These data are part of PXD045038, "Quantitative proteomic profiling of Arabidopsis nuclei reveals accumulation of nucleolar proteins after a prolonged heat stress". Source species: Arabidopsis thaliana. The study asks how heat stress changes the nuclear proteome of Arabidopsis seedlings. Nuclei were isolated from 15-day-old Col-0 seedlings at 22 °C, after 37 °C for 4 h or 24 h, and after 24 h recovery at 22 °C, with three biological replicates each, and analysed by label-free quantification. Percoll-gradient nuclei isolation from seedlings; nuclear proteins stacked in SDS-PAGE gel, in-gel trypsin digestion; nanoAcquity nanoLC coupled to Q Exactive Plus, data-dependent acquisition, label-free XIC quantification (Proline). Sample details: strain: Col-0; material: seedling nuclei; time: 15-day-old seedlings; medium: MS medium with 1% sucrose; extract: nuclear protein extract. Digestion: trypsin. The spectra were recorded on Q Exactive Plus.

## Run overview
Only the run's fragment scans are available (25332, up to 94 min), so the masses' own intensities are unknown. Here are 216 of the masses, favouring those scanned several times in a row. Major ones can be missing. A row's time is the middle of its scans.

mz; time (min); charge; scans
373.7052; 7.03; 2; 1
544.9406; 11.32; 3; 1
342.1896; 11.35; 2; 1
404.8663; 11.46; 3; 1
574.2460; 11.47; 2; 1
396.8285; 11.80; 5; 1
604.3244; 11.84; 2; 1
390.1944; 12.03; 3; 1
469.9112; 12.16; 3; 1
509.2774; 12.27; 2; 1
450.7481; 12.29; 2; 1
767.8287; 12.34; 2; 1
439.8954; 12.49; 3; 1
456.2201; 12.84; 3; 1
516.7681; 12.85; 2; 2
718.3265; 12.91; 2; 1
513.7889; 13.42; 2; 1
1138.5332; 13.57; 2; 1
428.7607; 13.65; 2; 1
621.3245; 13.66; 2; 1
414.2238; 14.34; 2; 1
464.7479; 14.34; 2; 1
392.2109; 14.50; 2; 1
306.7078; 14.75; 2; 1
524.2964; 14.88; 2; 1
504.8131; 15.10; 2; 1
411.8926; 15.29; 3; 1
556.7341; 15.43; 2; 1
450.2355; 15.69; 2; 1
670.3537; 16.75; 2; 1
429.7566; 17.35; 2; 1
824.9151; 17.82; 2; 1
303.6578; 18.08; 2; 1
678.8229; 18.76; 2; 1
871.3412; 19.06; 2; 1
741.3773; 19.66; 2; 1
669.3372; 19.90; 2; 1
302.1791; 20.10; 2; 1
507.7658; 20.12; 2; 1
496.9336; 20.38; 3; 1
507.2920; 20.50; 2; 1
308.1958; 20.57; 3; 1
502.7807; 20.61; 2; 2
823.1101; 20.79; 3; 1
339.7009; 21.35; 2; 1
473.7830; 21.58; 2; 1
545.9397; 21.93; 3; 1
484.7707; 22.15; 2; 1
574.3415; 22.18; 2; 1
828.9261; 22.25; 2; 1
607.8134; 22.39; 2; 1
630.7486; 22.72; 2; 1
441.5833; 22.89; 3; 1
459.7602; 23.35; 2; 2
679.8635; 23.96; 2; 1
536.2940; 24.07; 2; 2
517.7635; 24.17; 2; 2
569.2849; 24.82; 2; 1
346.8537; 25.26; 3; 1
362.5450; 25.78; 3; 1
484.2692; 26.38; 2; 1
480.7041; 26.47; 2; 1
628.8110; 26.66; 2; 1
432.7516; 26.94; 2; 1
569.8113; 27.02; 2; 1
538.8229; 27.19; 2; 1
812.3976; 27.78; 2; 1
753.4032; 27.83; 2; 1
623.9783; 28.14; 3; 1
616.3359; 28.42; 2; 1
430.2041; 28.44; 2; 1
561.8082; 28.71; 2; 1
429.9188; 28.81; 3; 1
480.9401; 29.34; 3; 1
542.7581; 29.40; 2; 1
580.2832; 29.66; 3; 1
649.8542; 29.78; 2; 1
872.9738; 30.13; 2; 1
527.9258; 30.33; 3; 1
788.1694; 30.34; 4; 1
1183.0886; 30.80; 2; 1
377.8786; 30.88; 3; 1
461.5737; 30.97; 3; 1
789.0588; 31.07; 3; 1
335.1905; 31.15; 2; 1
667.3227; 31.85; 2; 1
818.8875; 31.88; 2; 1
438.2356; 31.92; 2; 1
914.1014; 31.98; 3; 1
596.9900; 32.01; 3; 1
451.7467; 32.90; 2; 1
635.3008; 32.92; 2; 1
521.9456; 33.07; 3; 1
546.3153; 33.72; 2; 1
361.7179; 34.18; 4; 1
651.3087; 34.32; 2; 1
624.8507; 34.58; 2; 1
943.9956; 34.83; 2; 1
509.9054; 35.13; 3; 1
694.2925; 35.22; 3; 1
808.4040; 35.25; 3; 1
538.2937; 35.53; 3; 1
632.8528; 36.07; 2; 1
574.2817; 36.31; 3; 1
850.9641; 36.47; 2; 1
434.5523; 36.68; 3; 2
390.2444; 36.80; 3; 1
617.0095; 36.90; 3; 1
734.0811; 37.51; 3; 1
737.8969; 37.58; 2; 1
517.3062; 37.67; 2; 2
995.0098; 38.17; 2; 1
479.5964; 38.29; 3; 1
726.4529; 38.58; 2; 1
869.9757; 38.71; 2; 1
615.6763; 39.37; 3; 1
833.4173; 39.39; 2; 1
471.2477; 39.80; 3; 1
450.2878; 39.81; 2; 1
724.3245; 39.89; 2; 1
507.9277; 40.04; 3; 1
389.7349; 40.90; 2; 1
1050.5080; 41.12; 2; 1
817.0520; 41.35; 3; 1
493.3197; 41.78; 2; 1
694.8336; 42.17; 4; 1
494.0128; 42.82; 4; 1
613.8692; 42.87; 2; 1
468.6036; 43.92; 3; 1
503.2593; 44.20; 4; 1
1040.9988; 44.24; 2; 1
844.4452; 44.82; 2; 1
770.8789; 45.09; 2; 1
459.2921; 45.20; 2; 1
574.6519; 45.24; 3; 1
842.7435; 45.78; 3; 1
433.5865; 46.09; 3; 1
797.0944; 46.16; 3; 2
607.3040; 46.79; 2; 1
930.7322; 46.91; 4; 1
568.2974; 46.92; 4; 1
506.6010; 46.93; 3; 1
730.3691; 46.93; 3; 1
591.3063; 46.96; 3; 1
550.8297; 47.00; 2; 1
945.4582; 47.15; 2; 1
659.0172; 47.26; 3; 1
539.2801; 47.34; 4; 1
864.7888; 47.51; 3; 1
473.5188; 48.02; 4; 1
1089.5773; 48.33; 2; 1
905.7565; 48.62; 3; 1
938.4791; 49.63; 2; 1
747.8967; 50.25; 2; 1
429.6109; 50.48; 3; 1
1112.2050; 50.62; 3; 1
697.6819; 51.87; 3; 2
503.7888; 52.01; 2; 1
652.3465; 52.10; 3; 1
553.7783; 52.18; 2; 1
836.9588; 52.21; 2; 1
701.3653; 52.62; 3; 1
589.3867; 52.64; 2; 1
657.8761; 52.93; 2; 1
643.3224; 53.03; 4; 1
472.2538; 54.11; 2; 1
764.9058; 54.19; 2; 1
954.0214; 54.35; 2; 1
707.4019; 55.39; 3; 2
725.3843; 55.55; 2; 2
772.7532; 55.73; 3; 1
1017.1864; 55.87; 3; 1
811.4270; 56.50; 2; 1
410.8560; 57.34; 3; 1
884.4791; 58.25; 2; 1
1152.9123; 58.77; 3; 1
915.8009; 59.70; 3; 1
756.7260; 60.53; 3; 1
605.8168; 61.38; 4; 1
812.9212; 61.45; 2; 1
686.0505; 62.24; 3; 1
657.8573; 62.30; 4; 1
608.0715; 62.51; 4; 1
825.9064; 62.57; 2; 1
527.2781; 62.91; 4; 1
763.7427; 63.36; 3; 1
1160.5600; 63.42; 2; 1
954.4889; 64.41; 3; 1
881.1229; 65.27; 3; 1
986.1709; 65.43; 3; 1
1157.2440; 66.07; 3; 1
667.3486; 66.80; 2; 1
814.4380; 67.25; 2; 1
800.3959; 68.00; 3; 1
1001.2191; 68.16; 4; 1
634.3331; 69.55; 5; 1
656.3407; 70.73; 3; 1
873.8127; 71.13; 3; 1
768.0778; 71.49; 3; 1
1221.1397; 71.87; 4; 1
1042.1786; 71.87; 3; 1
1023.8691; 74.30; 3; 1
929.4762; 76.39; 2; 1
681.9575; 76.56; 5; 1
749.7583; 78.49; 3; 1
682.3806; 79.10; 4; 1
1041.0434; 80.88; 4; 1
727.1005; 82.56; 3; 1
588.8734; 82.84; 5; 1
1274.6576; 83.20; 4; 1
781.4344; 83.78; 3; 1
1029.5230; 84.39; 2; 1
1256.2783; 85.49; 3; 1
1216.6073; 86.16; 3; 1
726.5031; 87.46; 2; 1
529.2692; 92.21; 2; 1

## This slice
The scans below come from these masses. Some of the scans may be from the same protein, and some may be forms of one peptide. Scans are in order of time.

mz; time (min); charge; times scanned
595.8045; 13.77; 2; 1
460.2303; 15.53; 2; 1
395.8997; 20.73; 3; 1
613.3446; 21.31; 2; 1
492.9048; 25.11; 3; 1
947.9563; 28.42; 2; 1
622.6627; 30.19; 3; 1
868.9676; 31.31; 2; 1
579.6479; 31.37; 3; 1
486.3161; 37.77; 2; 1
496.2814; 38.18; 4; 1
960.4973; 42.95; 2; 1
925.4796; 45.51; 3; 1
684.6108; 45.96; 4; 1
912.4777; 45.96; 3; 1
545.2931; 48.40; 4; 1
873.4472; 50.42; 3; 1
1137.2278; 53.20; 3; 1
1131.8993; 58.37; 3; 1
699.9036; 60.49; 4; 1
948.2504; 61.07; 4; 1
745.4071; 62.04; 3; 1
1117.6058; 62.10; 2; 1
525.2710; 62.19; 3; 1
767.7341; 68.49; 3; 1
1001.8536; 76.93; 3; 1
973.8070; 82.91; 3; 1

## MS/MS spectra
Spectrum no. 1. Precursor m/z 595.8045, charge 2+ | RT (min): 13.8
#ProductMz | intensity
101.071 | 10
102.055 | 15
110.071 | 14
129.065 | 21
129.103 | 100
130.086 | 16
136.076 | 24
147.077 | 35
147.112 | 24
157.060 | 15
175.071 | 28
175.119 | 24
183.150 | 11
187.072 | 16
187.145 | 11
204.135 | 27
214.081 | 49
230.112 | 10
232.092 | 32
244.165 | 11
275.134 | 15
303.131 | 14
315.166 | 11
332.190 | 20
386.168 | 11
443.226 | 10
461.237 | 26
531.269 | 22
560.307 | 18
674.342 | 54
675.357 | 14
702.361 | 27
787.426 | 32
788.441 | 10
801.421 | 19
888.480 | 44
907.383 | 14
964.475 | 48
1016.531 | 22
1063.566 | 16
Peaks accounted for: 147.112 is y1 | 204.135 is y2 | 332.190 is y3 | 461.237 is y4 | 560.307 is y5 | 674.342 is y6 | 787.426 is y7 | 888.480 is y8 | 1016.531 is y10 | 175.071 is b2 | 232.092 is b3 | 303.131 is b4 | 129.103 is y1-18 | 130.086 is y1-17 | 315.166 is y3-17 | 443.226 is y4-18 | 157.060 is b2-18 | 214.081 is b3-18 | 386.168 is b5-18 | 147.077 is a2 | 275.134 is a4 | 129.065 is int(GA) | 230.112 is int(GAT) | 101.071 is imm(Q) | 102.055 is imm(E)
First choice: SSGATLNVEQGK (confidence 0.99)

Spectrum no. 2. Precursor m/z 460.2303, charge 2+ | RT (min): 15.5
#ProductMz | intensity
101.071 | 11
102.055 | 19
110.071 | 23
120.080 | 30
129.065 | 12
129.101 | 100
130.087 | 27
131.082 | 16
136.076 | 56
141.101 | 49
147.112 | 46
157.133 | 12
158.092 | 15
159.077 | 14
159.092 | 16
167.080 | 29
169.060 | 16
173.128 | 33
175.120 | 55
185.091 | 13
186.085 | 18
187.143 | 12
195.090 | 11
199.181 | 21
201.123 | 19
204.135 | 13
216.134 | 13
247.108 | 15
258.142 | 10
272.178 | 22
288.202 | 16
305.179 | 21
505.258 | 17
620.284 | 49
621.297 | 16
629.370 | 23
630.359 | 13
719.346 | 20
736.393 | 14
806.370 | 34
Peaks accounted for: 147.112 is y1 | 204.135 is y2 | 305.179 is y3 | 505.258 is y5 | 620.284 is y6 | 806.370 is y7 | 129.101 is y1-18 | 130.087 is y1-17 | 272.178 is a2 | 102.055 is imm(E) | 159.092 is imm(W)
First choice: IWDAETGK (confidence 0.99)

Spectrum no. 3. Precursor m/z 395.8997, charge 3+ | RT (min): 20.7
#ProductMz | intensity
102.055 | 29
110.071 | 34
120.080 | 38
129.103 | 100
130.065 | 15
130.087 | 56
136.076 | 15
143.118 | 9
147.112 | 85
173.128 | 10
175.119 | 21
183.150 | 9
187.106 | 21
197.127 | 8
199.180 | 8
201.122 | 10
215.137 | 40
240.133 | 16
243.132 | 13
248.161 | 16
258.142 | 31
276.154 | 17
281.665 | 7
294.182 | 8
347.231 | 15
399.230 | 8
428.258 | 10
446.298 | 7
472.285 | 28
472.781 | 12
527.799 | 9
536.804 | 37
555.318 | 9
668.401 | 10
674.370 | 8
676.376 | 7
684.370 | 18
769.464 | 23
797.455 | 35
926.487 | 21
Peaks accounted for: 147.112 is y1 | 276.154 is y2 | 674.370 is y6 | 472.285 is y8^2 | 536.804 is y9^2 | 243.132 is b2 | 797.455 is b7 | 399.230 is b7^2 | 129.103 is y1-18 | 130.087 is y1-17 | 258.142 is y2-18 | 527.799 is y9-18^2 | 215.137 is a2 | 173.128 is int(SI-28) | 201.122 is int(SI) | 102.055 is imm(E)
First choice: IELRPTSIEK (confidence 0.99)

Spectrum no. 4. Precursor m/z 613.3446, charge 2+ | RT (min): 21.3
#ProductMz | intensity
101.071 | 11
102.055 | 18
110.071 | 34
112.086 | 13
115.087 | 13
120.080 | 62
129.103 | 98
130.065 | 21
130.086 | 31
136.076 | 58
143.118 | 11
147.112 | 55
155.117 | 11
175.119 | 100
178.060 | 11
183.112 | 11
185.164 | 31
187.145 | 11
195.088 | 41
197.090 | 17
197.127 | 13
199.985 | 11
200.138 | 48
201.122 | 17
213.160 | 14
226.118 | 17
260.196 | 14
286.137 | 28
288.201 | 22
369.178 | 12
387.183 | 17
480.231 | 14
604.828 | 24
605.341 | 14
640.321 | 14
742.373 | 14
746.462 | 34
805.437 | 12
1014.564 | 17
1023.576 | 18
Peaks accounted for: 175.119 is y1 | 288.201 is y2 | 746.462 is y6 | 195.088 is b2 | 480.231 is b4 | 1014.564 is y8-17 | 604.828 is parent-17^2 | 102.055 is imm(E) | 110.071 is imm(H) | 112.086 is imm(R-17) | 120.080 is imm(F)
First choice: GHERPLTFLR (confidence 0.90)

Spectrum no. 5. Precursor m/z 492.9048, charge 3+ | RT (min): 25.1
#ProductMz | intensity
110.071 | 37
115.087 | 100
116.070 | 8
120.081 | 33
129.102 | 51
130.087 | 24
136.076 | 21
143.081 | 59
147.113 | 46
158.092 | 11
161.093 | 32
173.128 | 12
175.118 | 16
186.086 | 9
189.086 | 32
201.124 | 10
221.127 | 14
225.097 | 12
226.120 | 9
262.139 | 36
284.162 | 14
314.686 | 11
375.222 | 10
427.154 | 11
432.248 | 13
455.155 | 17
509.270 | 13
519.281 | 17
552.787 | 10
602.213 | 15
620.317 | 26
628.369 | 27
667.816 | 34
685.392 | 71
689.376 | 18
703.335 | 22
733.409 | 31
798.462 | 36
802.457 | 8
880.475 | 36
Peaks accounted for: 147.113 is y1 | 262.139 is y2 | 375.222 is y3 | 519.281 is y5 | 620.317 is y6 | 733.409 is y7 | 880.475 is y8 | 509.270 is y9^2 | 552.787 is y10^2 | 667.816 is y12^2 | 703.335 is y13^2 | 143.081 is b2 | 129.102 is y1-18 | 130.087 is y1-17 | 115.087 is a2 | 173.128 is int(SL-28) | 201.124 is int(SL) | 225.097 is int(SH) | 110.071 is imm(H) | 120.081 is imm(F)
First choice: AADDSHFLTGSLDK (confidence 0.99)

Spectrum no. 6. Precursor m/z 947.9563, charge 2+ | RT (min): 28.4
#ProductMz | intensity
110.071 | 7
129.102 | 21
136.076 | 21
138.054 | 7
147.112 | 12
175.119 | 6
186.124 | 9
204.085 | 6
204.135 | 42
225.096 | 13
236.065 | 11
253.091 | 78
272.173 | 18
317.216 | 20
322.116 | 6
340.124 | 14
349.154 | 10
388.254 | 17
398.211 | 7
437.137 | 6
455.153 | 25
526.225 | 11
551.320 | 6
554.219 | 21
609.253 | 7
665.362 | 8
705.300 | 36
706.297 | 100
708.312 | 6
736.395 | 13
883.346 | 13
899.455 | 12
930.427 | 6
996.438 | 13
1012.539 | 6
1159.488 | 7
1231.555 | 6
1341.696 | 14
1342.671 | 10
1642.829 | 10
Peaks accounted for: 147.112 is y1 | 204.135 is y2 | 317.216 is y3 | 388.254 is y4 | 551.320 is y5 | 665.362 is y6 | 736.395 is y7 | 899.455 is y8 | 1012.539 is y9 | 1341.696 is y12 | 1642.829 is y15 | 253.091 is b2 | 340.124 is b3 | 455.153 is b4 | 554.219 is b5 | 883.346 is b8 | 996.438 is b9 | 1159.488 is b10 | 129.102 is y1-18 | 186.124 is y2-18 | 322.116 is b3-18 | 437.137 is b4-18 | 225.096 is a2 | 526.225 is a5 | 110.071 is imm(H) | 136.076 is imm(Y)
First choice: DHSDVSNQLYANYAIGK (confidence 0.99)

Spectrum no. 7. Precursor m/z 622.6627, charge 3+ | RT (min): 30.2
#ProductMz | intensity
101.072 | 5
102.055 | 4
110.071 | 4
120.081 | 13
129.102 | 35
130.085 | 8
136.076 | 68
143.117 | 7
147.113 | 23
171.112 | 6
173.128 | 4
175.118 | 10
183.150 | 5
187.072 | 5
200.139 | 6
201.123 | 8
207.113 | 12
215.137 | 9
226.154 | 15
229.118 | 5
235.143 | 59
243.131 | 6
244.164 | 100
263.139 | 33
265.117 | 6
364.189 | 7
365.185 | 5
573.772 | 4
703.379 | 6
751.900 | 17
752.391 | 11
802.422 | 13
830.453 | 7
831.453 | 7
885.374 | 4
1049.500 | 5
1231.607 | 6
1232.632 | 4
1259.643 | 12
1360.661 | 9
Peaks accounted for: 147.113 is y1 | 244.164 is y2 | 703.379 is y12^2 | 751.900 is y13^2 | 802.422 is y14^2 | 263.139 is b2 | 364.189 is b3 | 129.102 is y1-18 | 130.085 is y1-17 | 226.154 is y2-18 | 1231.607 is b11-18 | 235.143 is a2 | 173.128 is int(SL-28) | 201.123 is int(SL) | 265.117 is int(YT) | 102.055 is imm(E) | 136.076 is imm(Y)
First choice: VYTPSTSLRDEYPIPK (confidence 0.90)

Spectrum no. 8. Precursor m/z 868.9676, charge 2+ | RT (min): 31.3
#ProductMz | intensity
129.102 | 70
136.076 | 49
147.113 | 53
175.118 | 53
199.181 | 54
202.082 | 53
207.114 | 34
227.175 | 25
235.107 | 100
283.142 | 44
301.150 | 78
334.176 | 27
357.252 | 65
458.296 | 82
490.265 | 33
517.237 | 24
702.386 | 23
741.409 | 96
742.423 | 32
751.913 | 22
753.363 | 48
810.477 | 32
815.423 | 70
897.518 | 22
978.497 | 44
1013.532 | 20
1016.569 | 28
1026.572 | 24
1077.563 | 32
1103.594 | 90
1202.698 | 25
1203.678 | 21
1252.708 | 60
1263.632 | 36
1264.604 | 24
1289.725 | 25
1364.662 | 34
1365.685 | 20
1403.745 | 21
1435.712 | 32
Peaks accounted for: 147.113 is y1 | 357.252 is y3 | 458.296 is y4 | 741.409 is y7 | 1016.569 is y9 | 1103.594 is y10 | 1202.698 is y11 | 1289.725 is y12 | 1403.745 is y13 | 702.386 is y13^2 | 751.913 is y14^2 | 235.107 is b2 | 334.176 is b3 | 129.102 is y1-18 | 517.237 is b5-18 | 978.497 is b9-18 | 207.114 is a2 | 136.076 is imm(Y)
First choice: YAVNSVSFKPADTPLK (confidence 0.99)
Probably mixed in: NSVATGEVYPLDSEVR (2+, m/z 868.43): 175.118 is y1 | 202.082 is b2 | 301.150 is b3 | 490.265 is y4 | 815.423 is y7 | 1077.563 is y9 | 1364.662 is y12 | 1435.712 is y13

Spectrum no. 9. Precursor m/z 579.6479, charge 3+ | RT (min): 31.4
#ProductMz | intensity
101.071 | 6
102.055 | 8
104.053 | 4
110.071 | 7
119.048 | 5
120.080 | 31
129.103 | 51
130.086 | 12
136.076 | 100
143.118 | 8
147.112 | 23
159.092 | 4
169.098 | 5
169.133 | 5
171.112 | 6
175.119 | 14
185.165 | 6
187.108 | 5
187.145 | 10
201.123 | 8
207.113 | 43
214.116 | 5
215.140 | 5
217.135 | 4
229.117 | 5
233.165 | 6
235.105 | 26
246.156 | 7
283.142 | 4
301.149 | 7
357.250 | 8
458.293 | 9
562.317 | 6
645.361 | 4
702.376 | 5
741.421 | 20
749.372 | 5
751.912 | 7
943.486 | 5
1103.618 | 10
The same neutral mass as scan 8, in a different charge state and at about the same time. Shared peaks include that scan's b2, y1, y3, y4, y7, y10, y13^2 and y14^2.
Peaks accounted for: 147.112 is y1 | 357.250 is y3 | 458.293 is y4 | 741.421 is y7 | 1103.618 is y10 | 645.361 is y12^2 | 702.376 is y13^2 | 751.912 is y14^2 | 235.105 is b2 | 129.103 is y1-18 | 130.086 is y1-17 | 207.113 is a2 | 143.118 is int(AV-28) | 169.098 is int(PA) | 171.112 is int(AV) | 187.108 is int(SV) | 214.116 is int(VN) | 283.142 is int(VNS-18) | 301.149 is int(VNS) | 120.080 is imm(F) | 136.076 is imm(Y)
First choice: YAVNSVSFKPADTPLK (confidence 0.99)

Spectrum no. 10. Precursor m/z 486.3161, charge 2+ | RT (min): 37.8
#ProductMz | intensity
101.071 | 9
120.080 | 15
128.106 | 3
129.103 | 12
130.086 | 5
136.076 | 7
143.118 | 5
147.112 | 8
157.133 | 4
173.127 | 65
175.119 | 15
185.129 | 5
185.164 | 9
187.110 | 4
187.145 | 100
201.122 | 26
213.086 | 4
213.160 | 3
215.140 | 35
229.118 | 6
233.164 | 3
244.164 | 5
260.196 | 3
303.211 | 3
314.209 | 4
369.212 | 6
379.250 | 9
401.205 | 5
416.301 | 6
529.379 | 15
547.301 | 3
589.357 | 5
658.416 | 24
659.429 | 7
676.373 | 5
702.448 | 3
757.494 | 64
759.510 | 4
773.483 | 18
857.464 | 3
Peaks accounted for: 175.119 is y1 | 303.211 is y2 | 416.301 is y3 | 529.379 is y4 | 658.416 is y5 | 757.494 is y6 | 379.250 is y6^2 | 215.140 is b2 | 314.209 is b3 | 187.145 is a2 | 185.164 is int(IV-28) | 201.122 is int(VE-28) | 213.160 is int(IV) | 229.118 is int(VE)
First choice: TIVELIKR (confidence 0.99)

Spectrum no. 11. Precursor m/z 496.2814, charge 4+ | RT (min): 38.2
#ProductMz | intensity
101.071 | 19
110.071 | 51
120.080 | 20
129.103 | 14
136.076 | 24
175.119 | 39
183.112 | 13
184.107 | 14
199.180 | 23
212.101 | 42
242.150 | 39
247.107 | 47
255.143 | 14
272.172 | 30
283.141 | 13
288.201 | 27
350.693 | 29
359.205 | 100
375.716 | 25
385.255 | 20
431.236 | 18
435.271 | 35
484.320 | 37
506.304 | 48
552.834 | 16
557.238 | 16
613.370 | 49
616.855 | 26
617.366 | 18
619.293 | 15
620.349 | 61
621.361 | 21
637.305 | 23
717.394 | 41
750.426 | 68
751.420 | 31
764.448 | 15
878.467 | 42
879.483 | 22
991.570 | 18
Peaks accounted for: 175.119 is y1 | 272.172 is y2 | 385.255 is y3 | 484.320 is y4 | 613.370 is y5 | 750.426 is y6 | 375.716 is y6^2 | 991.570 is y8 | 552.834 is y9^2 | 616.855 is y11^2 | 637.305 is b6 | 255.143 is y2-17 | 431.236 is y7-17^2 | 619.293 is b6-18 | 242.150 is int(LQ) | 101.071 is imm(Q) | 110.071 is imm(H)
First choice: LNNHGTLGALLQHEVLPR (confidence 0.99)

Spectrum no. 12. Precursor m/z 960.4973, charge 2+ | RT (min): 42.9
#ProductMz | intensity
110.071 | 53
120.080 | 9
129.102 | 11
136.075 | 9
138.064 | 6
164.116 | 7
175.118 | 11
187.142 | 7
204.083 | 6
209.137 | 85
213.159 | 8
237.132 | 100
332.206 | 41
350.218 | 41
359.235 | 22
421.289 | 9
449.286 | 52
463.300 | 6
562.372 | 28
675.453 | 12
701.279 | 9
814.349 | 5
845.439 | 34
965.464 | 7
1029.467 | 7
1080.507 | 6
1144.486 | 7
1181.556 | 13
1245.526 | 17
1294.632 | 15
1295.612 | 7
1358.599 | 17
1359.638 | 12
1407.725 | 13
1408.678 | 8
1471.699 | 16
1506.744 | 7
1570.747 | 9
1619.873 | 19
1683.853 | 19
Peaks accounted for: 175.118 is y1 | 359.235 is y3 | 1029.467 is y9 | 1144.486 is y10 | 1245.526 is y11 | 1358.599 is y12 | 1471.699 is y13 | 1570.747 is y14 | 1683.853 is y15 | 237.132 is b2 | 350.218 is b3 | 449.286 is b4 | 562.372 is b5 | 675.453 is b6 | 965.464 is y9-64 | 332.206 is b3-18 | 209.137 is a2 | 421.289 is a4 | 213.159 is int(VL) | 110.071 is imm(H) | 136.075 is imm(Y)
First choice: HVLVILTDM[+15.9949]SSYADALR (confidence 0.99)

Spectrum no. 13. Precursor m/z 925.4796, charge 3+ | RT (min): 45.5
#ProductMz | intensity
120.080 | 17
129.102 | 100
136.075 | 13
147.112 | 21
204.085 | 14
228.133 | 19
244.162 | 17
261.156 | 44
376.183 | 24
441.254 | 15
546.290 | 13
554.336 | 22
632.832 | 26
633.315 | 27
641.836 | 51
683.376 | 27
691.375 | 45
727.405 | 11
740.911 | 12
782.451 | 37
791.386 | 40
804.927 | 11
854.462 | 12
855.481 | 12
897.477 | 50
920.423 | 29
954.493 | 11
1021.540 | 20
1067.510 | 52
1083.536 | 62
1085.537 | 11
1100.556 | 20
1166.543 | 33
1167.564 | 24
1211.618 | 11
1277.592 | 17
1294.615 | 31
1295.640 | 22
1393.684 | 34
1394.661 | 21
Peaks accounted for: 147.112 is y1 | 261.156 is y2 | 376.183 is y3 | 546.290 is y5 | 633.315 is y6 | 791.386 is y8 | 920.423 is y9 | 1067.510 is y10 | 1166.543 is y11 | 1294.615 is y12 | 1393.684 is y13 | 1167.564 is y22^2 | 441.254 is b4 | 554.336 is b5 | 683.376 is b6 | 782.451 is b7 | 897.477 is b8 | 954.493 is b9 | 1083.536 is b10 | 1211.618 is b11 | 641.836 is b12^2 | 691.375 is b13^2 | 740.911 is b14^2 | 804.927 is b15^2 | 854.462 is b16^2 | 129.102 is y1-18 | 1277.592 is y12-17 | 632.832 is b12-18^2 | 228.133 is int(QV) | 120.080 is imm(F)
First choice: RGQVLEVDGEKAVVQVFEGTSGIDNK (confidence 0.99)

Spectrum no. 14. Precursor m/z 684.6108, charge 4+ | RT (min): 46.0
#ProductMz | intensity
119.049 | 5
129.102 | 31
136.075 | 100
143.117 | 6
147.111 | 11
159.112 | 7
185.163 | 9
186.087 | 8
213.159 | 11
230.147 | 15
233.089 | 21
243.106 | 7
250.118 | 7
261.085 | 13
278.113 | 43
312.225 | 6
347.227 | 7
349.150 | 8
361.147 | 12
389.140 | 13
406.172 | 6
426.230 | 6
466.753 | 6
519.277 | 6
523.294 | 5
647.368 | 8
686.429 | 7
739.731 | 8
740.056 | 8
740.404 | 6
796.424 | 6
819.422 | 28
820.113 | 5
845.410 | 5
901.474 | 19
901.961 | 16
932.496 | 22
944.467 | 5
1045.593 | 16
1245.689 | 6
Peaks accounted for: 147.111 is y1 | 347.227 is y3 | 519.277 is y5 | 647.368 is y6 | 819.422 is y8 | 932.496 is y9 | 466.753 is y9^2 | 1045.593 is y10 | 523.294 is y10^2 | 1245.689 is y12 | 901.474 is y17^2 | 796.424 is y23^3 | 820.113 is y24^3 | 278.113 is b2 | 349.150 is b3 | 406.172 is b4 | 739.731 is b21^3 | 129.102 is y1-18 | 261.085 is b2-17 | 389.140 is b4-17 | 250.118 is a2 | 186.087 is int(NA) | 230.147 is int(TK) | 243.106 is int(NAG) | 136.075 is imm(Y)
First choice: YNAGISVTKPDAC[+57.0215]LSIILGDKGDSLK (confidence 0.90)

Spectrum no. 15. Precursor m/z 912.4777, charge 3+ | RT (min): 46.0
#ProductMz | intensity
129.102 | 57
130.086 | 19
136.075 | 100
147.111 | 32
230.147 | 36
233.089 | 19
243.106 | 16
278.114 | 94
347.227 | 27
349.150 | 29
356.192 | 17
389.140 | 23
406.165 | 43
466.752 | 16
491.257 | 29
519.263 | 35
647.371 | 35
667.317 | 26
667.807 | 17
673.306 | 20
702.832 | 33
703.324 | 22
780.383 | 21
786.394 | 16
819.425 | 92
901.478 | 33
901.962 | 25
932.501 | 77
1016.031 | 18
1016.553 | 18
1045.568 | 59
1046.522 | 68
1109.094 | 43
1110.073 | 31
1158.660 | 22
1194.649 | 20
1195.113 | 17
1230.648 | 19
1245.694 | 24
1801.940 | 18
Same neutral mass as scan 14, in a different charge state and at about the same time. Recurring here: scan 14's y1, y3, y6, y8, y9, y9^2, y12 and y17^2.
Peaks accounted for: 147.111 is y1 | 347.227 is y3 | 647.371 is y6 | 819.425 is y8 | 932.501 is y9 | 466.752 is y9^2 | 1158.660 is y11 | 1245.694 is y12 | 1801.940 is y17 | 901.478 is y17^2 | 1016.031 is y19^2 | 278.114 is b2 | 349.150 is b3 | 406.165 is b4 | 519.263 is b5 | 1109.094 is b21^2 | 1195.113 is b23^2 | 129.102 is y1-18 | 130.086 is y1-17 | 389.140 is b4-17 | 780.383 is b15-18^2 | 491.257 is a5 | 230.147 is int(TK) | 243.106 is int(NAG) | 356.192 is int(NAGI) | 136.075 is imm(Y)
First choice: YNAGISVTKPDAC[+57.0215]LSIILGDKGDSLK (confidence 0.99)

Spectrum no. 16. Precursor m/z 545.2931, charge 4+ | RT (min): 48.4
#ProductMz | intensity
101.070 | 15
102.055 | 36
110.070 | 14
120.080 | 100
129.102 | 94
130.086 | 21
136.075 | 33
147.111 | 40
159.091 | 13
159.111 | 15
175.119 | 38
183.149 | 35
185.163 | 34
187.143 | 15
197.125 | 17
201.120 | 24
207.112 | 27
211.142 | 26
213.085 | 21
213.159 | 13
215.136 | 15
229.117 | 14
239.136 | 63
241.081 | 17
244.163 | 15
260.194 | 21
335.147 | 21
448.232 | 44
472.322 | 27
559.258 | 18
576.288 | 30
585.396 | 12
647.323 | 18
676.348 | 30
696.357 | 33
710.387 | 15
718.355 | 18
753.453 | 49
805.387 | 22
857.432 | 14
Peaks accounted for: 175.119 is y1 | 335.147 is y2 | 448.232 is y3 | 576.288 is y4 | 647.323 is y5 | 718.355 is y6 | 211.142 is b2 | 559.258 is y4-17 | 857.432 is b17-17^2 | 183.149 is a2 | 101.070 is imm(Q) | 102.055 is imm(E) | 110.070 is imm(H) | 120.080 is imm(F)
First choice: IPLFSAAGLPHNEIAAQIC[+57.0215]R (confidence 0.90)

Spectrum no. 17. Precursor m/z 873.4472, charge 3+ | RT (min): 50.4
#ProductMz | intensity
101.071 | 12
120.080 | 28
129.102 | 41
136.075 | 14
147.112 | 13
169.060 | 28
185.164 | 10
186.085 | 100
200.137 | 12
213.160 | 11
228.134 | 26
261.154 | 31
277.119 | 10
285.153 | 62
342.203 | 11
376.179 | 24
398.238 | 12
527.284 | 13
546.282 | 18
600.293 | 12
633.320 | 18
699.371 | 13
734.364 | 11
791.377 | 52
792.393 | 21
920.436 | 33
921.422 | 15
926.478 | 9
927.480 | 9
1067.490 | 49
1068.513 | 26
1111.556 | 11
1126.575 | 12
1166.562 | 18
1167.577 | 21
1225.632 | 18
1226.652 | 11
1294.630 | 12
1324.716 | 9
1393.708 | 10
Compared with scan 13, the neutral mass is about 156.10 Da lighter. Shared peaks include scan 13's y6, y8, y9, y10, y11, y12, y13 and y22^2. Shifted by that mass: scan 13's b4 to 285.153 (b3 here), b5 to 398.238 (b4 here), b6 to 527.284 (b5 here).
Peaks accounted for: 147.112 is y1 | 261.154 is y2 | 376.179 is y3 | 546.282 is y5 | 633.320 is y6 | 734.364 is y7 | 791.377 is y8 | 920.436 is y9 | 1067.490 is y10 | 1166.562 is y11 | 1294.630 is y12 | 1393.708 is y13 | 1167.577 is y22^2 | 186.085 is b2 | 285.153 is b3 | 398.238 is b4 | 527.284 is b5 | 1126.575 is b11 | 1225.632 is b12 | 1324.716 is b13 | 129.102 is y1-18 | 169.060 is b2-17 | 185.164 is int(VL-28) | 200.137 is int(KA) | 213.160 is int(VL) | 228.134 is int(QV) | 277.119 is int(FE) | 342.203 is int(VLE) | 101.071 is imm(Q) | 120.080 is imm(F)
First choice: GQVLEVDGEKAVVQVFEGTSGIDNK (confidence 0.99)

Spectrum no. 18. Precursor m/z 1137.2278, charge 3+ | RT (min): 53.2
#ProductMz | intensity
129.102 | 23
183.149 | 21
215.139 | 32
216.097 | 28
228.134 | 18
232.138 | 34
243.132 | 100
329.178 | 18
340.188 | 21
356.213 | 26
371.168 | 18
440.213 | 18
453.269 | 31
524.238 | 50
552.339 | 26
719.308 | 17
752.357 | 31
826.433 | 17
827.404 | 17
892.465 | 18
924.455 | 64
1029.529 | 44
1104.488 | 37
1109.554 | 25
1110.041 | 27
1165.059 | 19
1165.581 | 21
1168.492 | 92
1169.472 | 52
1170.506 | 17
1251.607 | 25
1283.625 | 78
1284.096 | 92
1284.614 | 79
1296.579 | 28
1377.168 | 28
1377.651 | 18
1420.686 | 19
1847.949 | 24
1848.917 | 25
Peaks accounted for: 232.138 is y2 | 524.238 is y4 | 752.357 is y6 | 1168.492 is y10 | 1296.579 is y11 | 1847.949 is y16 | 924.455 is y16^2 | 1029.529 is y18^2 | 1109.554 is y19^2 | 1283.625 is y22^2 | 243.132 is b2 | 356.213 is b3 | 1104.488 is y10-64 | 1377.651 is y12-18 | 892.465 is y16-64^2 | 1165.059 is y20-17^2 | 1251.607 is y22-64^2 | 826.433 is b8-18 | 827.404 is b8-17 | 1377.168 is b25-18^2 | 215.139 is a2 | 216.097 is int(NT) | 228.134 is int(LN) | 329.178 is int(LNT) | 340.188 is int(PIE) | 453.269 is int(IPIE) | 552.339 is int(PIELV)
First choice: IELNTSSVGYQC[+57.0215]PIPIELVKPM[+15.9949]GDIDYEGR (confidence 0.90)

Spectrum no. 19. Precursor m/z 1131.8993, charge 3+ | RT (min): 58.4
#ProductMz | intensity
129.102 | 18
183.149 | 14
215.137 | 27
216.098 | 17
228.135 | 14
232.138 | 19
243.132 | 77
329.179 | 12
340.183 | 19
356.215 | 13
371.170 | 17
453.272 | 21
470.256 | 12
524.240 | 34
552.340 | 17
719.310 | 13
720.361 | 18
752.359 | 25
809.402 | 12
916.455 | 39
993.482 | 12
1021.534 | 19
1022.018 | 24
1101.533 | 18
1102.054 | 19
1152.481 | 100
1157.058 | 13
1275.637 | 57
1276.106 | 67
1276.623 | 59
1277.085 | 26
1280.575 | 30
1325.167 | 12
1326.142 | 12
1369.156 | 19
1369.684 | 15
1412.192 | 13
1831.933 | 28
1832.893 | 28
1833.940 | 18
Relative to scan 18, this peptide measures about 15.99 Da lighter. Recurring here: scan 18's b2, b3, y2, y4 and y6. Shifted by that mass, divided by the ion's charge: scan 18's y10 to 1152.481, y11 to 1280.575, y16 to 1831.933, y16^2 to 916.455, y18^2 to 1021.534.
Peaks accounted for: 232.138 is y2 | 524.240 is y4 | 752.359 is y6 | 1152.481 is y10 | 1280.575 is y11 | 1831.933 is y16 | 916.455 is y16^2 | 1021.534 is y18^2 | 1101.533 is y19^2 | 1275.637 is y22^2 | 1325.167 is y23^2 | 1412.192 is y25^2 | 243.132 is b2 | 356.215 is b3 | 470.256 is b4 | 1157.058 is y20-17^2 | 1369.684 is b25-17^2 | 215.137 is a2 | 216.098 is int(NT) | 228.135 is int(LN) | 329.179 is int(LNT) | 340.183 is int(PIE) | 371.170 is int(C[+57.0215]PI)
First choice: IELNTSSVGYQC[+57.0215]PIPIELVKPMGDIDYEGR (confidence 0.90)

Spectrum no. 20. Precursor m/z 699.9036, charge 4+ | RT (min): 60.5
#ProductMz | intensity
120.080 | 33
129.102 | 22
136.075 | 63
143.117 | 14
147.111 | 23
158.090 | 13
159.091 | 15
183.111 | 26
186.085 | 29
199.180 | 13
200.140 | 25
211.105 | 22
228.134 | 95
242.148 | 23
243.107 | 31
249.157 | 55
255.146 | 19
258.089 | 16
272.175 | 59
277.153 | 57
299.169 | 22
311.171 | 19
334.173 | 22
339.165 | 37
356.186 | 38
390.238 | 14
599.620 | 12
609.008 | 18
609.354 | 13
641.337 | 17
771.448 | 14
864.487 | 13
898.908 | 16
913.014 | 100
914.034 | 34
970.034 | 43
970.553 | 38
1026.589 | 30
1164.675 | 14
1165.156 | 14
Peaks accounted for: 147.111 is y1 | 771.448 is y13^2 | 864.487 is y15^2 | 913.014 is y16^2 | 609.008 is y16^3 | 970.034 is y17^2 | 1026.589 is y18^2 | 1164.675 is y20^2 | 228.134 is b2 | 299.169 is b3 | 356.186 is b4 | 129.102 is y1-18 | 211.105 is b2-17 | 339.165 is b4-17 | 200.140 is a2 | 158.090 is int(NA-28) | 186.085 is int(NA) | 242.148 is int(AGI) | 243.107 is int(NAG) | 249.157 is int(IY-28) | 277.153 is int(IY) | 334.173 is int(GIY) | 390.238 is int(IYL) | 136.075 is imm(Y)
First choice: INAGIYLLNPSVLDKIELRPTSIEK (confidence 0.90)

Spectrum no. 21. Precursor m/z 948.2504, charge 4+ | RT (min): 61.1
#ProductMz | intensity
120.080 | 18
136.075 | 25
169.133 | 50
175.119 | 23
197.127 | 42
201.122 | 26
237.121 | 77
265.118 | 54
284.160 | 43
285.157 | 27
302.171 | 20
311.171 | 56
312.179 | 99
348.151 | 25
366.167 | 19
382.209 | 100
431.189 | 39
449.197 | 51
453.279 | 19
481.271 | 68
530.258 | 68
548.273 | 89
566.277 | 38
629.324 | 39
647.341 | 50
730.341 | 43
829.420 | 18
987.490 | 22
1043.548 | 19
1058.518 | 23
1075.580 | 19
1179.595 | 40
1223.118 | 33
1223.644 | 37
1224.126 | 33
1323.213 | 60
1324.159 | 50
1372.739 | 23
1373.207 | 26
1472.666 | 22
Peaks accounted for: 175.119 is y1 | 312.179 is y2 | 730.341 is y6 | 829.420 is y7 | 987.490 is y9 | 1058.518 is y10 | 1472.666 is y15 | 1179.595 is y23^2 | 1223.118 is y24^2 | 1372.739 is y27^2 | 1075.580 is y32^3 | 265.118 is b2 | 366.167 is b3 | 566.277 is b5 | 348.151 is b3-18 | 449.197 is b4-18 | 548.273 is b5-18 | 647.341 is b6-18 | 237.121 is a2 | 169.133 is int(VP-28) | 197.127 is int(VP) | 201.122 is int(TV) | 284.160 is int(TTV-18) | 285.157 is int(VNA) | 302.171 is int(TTV) | 311.171 is int(PVN) | 382.209 is int(PVNA) | 136.075 is imm(Y)
First choice: TYTTVVPVNAVSLSPLLNHVVLGGGQDASAVTTTDHR (confidence 0.90)

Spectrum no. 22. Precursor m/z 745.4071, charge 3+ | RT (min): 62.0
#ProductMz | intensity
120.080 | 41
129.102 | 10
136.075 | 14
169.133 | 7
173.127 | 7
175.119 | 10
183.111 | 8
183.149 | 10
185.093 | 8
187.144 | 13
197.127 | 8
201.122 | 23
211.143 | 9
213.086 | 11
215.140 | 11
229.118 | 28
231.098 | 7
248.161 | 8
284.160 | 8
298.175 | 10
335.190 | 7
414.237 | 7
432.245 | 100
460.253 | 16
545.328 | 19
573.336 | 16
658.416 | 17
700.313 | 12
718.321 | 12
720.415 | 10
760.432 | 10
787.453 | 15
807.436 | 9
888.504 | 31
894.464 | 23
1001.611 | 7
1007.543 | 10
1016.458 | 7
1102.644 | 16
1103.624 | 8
Peaks accounted for: 248.161 is y2 | 335.190 is y3 | 432.245 is y4 | 545.328 is y5 | 658.416 is y6 | 787.453 is y7 | 888.504 is y8 | 1102.644 is y10 | 229.118 is b2 | 718.321 is b7 | 129.102 is y1-18 | 414.237 is y4-18 | 700.313 is b7-18 | 201.122 is a2 | 183.149 is int(LP-28) | 185.093 is int(PS) | 187.144 is int(LT-28) | 197.127 is int(LT-18) | 211.143 is int(LP) | 213.086 is int(TE-18) | 215.140 is int(LT) | 231.098 is int(TE) | 298.175 is int(LPS)
First choice: IDTDSSVLTTVTLTEILPSTK (confidence 0.99)

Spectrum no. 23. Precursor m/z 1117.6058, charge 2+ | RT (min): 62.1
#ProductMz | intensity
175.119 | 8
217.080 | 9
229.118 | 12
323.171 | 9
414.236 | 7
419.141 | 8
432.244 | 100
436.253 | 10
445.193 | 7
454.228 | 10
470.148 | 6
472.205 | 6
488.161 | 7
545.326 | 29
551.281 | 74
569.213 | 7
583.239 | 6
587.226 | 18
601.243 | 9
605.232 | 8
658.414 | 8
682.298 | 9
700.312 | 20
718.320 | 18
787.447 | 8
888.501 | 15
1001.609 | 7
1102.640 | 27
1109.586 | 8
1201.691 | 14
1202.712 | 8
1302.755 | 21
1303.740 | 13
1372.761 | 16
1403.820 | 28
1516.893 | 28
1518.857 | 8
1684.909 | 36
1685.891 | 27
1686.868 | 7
The same neutral mass as scan 22, in a different charge state and at about the same time. The peaks in common include that scan's b2, b7, y4, y5, y6, y7, y8 and y10.
Peaks accounted for: 432.244 is y4 | 545.326 is y5 | 658.414 is y6 | 787.447 is y7 | 888.501 is y8 | 1102.640 is y10 | 1201.691 is y11 | 1302.755 is y12 | 1403.820 is y13 | 1516.893 is y14 | 229.118 is b2 | 445.193 is b4 | 718.320 is b7 | 414.236 is y4-18 | 601.243 is b6-18 | 700.312 is b7-18 | 217.080 is int(DT) | 419.141 is int(DTDS)
First choice: IDTDSSVLTTVTLTEILPSTK (confidence 0.99)

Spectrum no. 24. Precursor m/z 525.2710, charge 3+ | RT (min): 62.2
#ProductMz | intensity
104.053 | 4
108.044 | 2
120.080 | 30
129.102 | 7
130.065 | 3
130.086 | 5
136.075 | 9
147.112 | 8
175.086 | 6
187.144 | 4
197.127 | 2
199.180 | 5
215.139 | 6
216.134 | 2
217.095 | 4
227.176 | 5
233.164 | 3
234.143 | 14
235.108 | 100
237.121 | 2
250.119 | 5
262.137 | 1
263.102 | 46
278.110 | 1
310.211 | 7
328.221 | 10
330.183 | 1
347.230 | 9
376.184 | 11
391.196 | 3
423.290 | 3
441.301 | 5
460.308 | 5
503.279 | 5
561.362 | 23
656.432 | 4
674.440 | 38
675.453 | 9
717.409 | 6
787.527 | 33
Peaks accounted for: 147.112 is y1 | 262.137 is y2 | 503.279 is y4 | 717.409 is y6 | 278.110 is b2 | 391.196 is b3 | 129.102 is y1-18 | 130.086 is y1-17 | 250.119 is a2 | 104.053 is imm(M) | 136.075 is imm(Y)
First choice: NYITYAMTLLQDK (confidence 0.90)
Probably mixed in: DFLLTLLSK (2+, m/z 525.32): 234.143 is y2 | 263.102 is b2 | 376.184 is b3 | 460.308 is y4 | 674.440 is y6 | 787.527 is y7

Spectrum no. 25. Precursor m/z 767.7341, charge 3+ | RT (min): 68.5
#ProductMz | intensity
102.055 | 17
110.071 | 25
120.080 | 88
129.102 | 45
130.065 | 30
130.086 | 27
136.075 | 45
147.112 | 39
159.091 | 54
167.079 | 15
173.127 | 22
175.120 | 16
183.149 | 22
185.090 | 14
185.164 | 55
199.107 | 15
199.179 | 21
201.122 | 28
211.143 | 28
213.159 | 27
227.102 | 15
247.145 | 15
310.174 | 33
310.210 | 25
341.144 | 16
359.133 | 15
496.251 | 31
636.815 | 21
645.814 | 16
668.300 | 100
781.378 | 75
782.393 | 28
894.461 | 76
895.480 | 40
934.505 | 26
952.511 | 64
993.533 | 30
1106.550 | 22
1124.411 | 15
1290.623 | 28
Peaks accounted for: 147.112 is y1 | 310.174 is y2 | 496.251 is y3 | 668.300 is y5 | 781.378 is y6 | 894.461 is y7 | 993.533 is y8 | 211.143 is b2 | 310.210 is b3 | 934.505 is b9 | 1106.550 is b11 | 129.102 is y1-18 | 130.086 is y1-17 | 1290.623 is b13-18 | 183.149 is a2 | 173.127 is int(TV-28) | 185.164 is int(VL-28) | 201.122 is int(TV) | 213.159 is int(VL) | 341.144 is int(DPAG) | 359.133 is int(GDW) | 120.080 is imm(F) | 136.075 is imm(Y) | 159.091 is imm(W)
First choice: IPVPFPDPAGDTTVLIGDWYK (confidence 0.99)

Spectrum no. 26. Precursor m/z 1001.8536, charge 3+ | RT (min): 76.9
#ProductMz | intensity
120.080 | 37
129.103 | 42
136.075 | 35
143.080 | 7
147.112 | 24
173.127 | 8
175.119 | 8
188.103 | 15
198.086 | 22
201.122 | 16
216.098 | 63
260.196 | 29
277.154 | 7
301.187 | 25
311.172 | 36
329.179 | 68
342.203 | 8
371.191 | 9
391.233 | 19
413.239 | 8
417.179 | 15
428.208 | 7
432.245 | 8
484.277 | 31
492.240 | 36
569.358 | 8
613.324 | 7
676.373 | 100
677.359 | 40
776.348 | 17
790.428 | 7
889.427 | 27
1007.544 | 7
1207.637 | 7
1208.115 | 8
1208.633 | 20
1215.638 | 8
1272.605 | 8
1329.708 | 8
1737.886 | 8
Peaks accounted for: 147.112 is y1 | 260.196 is y2 | 432.245 is y4 | 676.373 is y6 | 1007.544 is y9 | 1215.638 is y11 | 216.098 is b2 | 329.179 is b3 | 492.240 is b4 | 129.103 is y1-18 | 198.086 is b2-18 | 311.172 is b3-18 | 188.103 is a2 | 301.187 is a3 | 143.080 is int(AA) | 173.127 is int(SI-28) | 201.122 is int(SI) | 277.154 is int(LY) | 120.080 is imm(F) | 136.075 is imm(Y)
First choice: NTLYVGGLADEVNESILHAAFIPFGDIK (confidence 0.90)

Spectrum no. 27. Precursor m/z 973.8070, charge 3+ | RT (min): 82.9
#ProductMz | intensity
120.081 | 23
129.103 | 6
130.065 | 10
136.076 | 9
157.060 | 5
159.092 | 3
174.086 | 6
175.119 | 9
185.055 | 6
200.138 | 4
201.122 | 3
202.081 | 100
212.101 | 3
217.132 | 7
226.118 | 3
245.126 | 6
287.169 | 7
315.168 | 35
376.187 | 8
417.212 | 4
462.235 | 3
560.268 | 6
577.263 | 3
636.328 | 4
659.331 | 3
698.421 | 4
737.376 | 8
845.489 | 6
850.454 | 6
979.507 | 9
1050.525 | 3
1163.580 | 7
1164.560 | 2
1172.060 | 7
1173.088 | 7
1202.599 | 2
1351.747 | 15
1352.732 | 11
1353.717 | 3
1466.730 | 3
Peaks accounted for: no assignments
First choice: no reliable match

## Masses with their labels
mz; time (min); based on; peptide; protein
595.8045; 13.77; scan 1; SSGATLNVEQGK; hypothetical protein (A0A178WJJ9)
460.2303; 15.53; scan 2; IWDAETGK; TIF3I1
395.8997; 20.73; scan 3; IELRPTSIEK; CYT1 (or a close relative)
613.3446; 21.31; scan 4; GHERPLTFLR; TIF3I1
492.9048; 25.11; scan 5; AADDSHFLTGSLDK; TIF3I1
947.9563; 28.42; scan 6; DHSDVSNQLYANYAIGK; VHA-B3 (or a close relative)
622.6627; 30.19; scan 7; VYTPSTSLRDEYPIPK; hypothetical protein (A0A178WJJ9)
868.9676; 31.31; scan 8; YAVNSVSFKPADTPLK; hypothetical protein (A0A178WJJ9)
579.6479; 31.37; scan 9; YAVNSVSFKPADTPLK; hypothetical protein (A0A178WJJ9)
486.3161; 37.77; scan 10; TIVELIKR; DNA/RNA-binding protein Alba-like domain-containing protein (A0A654EPD5)
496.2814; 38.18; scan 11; LNNHGTLGALLQHEVLPR; VDAC2
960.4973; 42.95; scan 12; HVLVILTDM[+15.9949]SSYADALR; VHA-B3 (or a close relative)
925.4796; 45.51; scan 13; RGQVLEVDGEKAVVQVFEGTSGIDNK; VHA-B3 (or a close relative)
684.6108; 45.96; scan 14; YNAGISVTKPDAC[+57.0215]LSIILGDKGDSLK; VDAC2
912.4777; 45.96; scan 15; YNAGISVTKPDAC[+57.0215]LSIILGDKGDSLK; VDAC2
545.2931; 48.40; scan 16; IPLFSAAGLPHNEIAAQIC[+57.0215]R; VHA-B3 (or a close relative)
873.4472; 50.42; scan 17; GQVLEVDGEKAVVQVFEGTSGIDNK; VHA-B3 (or a close relative)
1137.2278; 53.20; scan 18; IELNTSSVGYQC[+57.0215]PIPIELVKPM[+15.9949]GDIDYEGR; DNA/RNA-binding protein Alba-like domain-containing protein (A0A654EPD5)
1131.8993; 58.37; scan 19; IELNTSSVGYQC[+57.0215]PIPIELVKPMGDIDYEGR; DNA/RNA-binding protein Alba-like domain-containing protein (A0A654EPD5)
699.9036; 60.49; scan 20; INAGIYLLNPSVLDKIELRPTSIEK; CYT1
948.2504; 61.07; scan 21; TYTTVVPVNAVSLSPLLNHVVLGGGQDASAVTTTDHR; TIF3I1
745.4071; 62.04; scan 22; IDTDSSVLTTVTLTEILPSTK; VDAC2
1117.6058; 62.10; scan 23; IDTDSSVLTTVTLTEILPSTK; VDAC2
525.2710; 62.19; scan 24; NYITYAMTLLQDK; DNA/RNA-binding protein Alba-like domain-containing protein (A0A654EPD5)
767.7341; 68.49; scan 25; IPVPFPDPAGDTTVLIGDWYK; hypothetical protein (A0A178WJJ9)
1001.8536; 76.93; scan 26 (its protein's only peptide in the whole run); NTLYVGGLADEVNESILHAAFIPFGDIK; hypothetical protein (A0A178WKP3) (rests on one peptide)
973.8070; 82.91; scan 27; not assigned; -

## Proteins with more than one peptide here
- Scans 1, 7, 8, 9 and 25: 4 peptides of hypothetical protein (AXX17_At1g70610, A0A178WJJ9). These scans cover residues 150-170, 198-209, 365-380 and 510-525 of its 541 residues.
- Scans 2, 4, 5 and 21: 4 peptides of Eukaryotic translation initiation factor 3 subunit I (TIF3I1, Q38884). These scans cover residues 8-17, 174-181, 202-215 and 230-266 of its 328 residues.
- Scans 3 and 20: 2 peptides of Mannose-1-phosphate guanylyltransferase 1 (CYT1, O22287). These scans cover residues 172-196 of its 361 residues. 1 of the peptides could also come from a close relative.
- Scans 6, 12, 13, 16 and 17: 5 peptides of V-type proton ATPase subunit B3 (VHA-B3, Q8W4E2). These scans cover residues 55-80, 161-180, 269-285 and 391-407 of its 487 residues. Each could also come from a close relative.
- Scans 10, 18, 19 and 24: 3 peptides of DNA/RNA-binding protein Alba-like domain-containing protein (AN1_LOCUS6637, A0A654EPD5). These scans cover residues 31-43, 62-69 and 115-144 of its 350 residues.
- Scans 11, 14, 15, 22 and 23: 3 peptides of Mitochondrial outer membrane protein porin 2 (VDAC2, Q9FJX3). These scans cover residues 71-91, 158-183 and 231-248 of its 276 residues.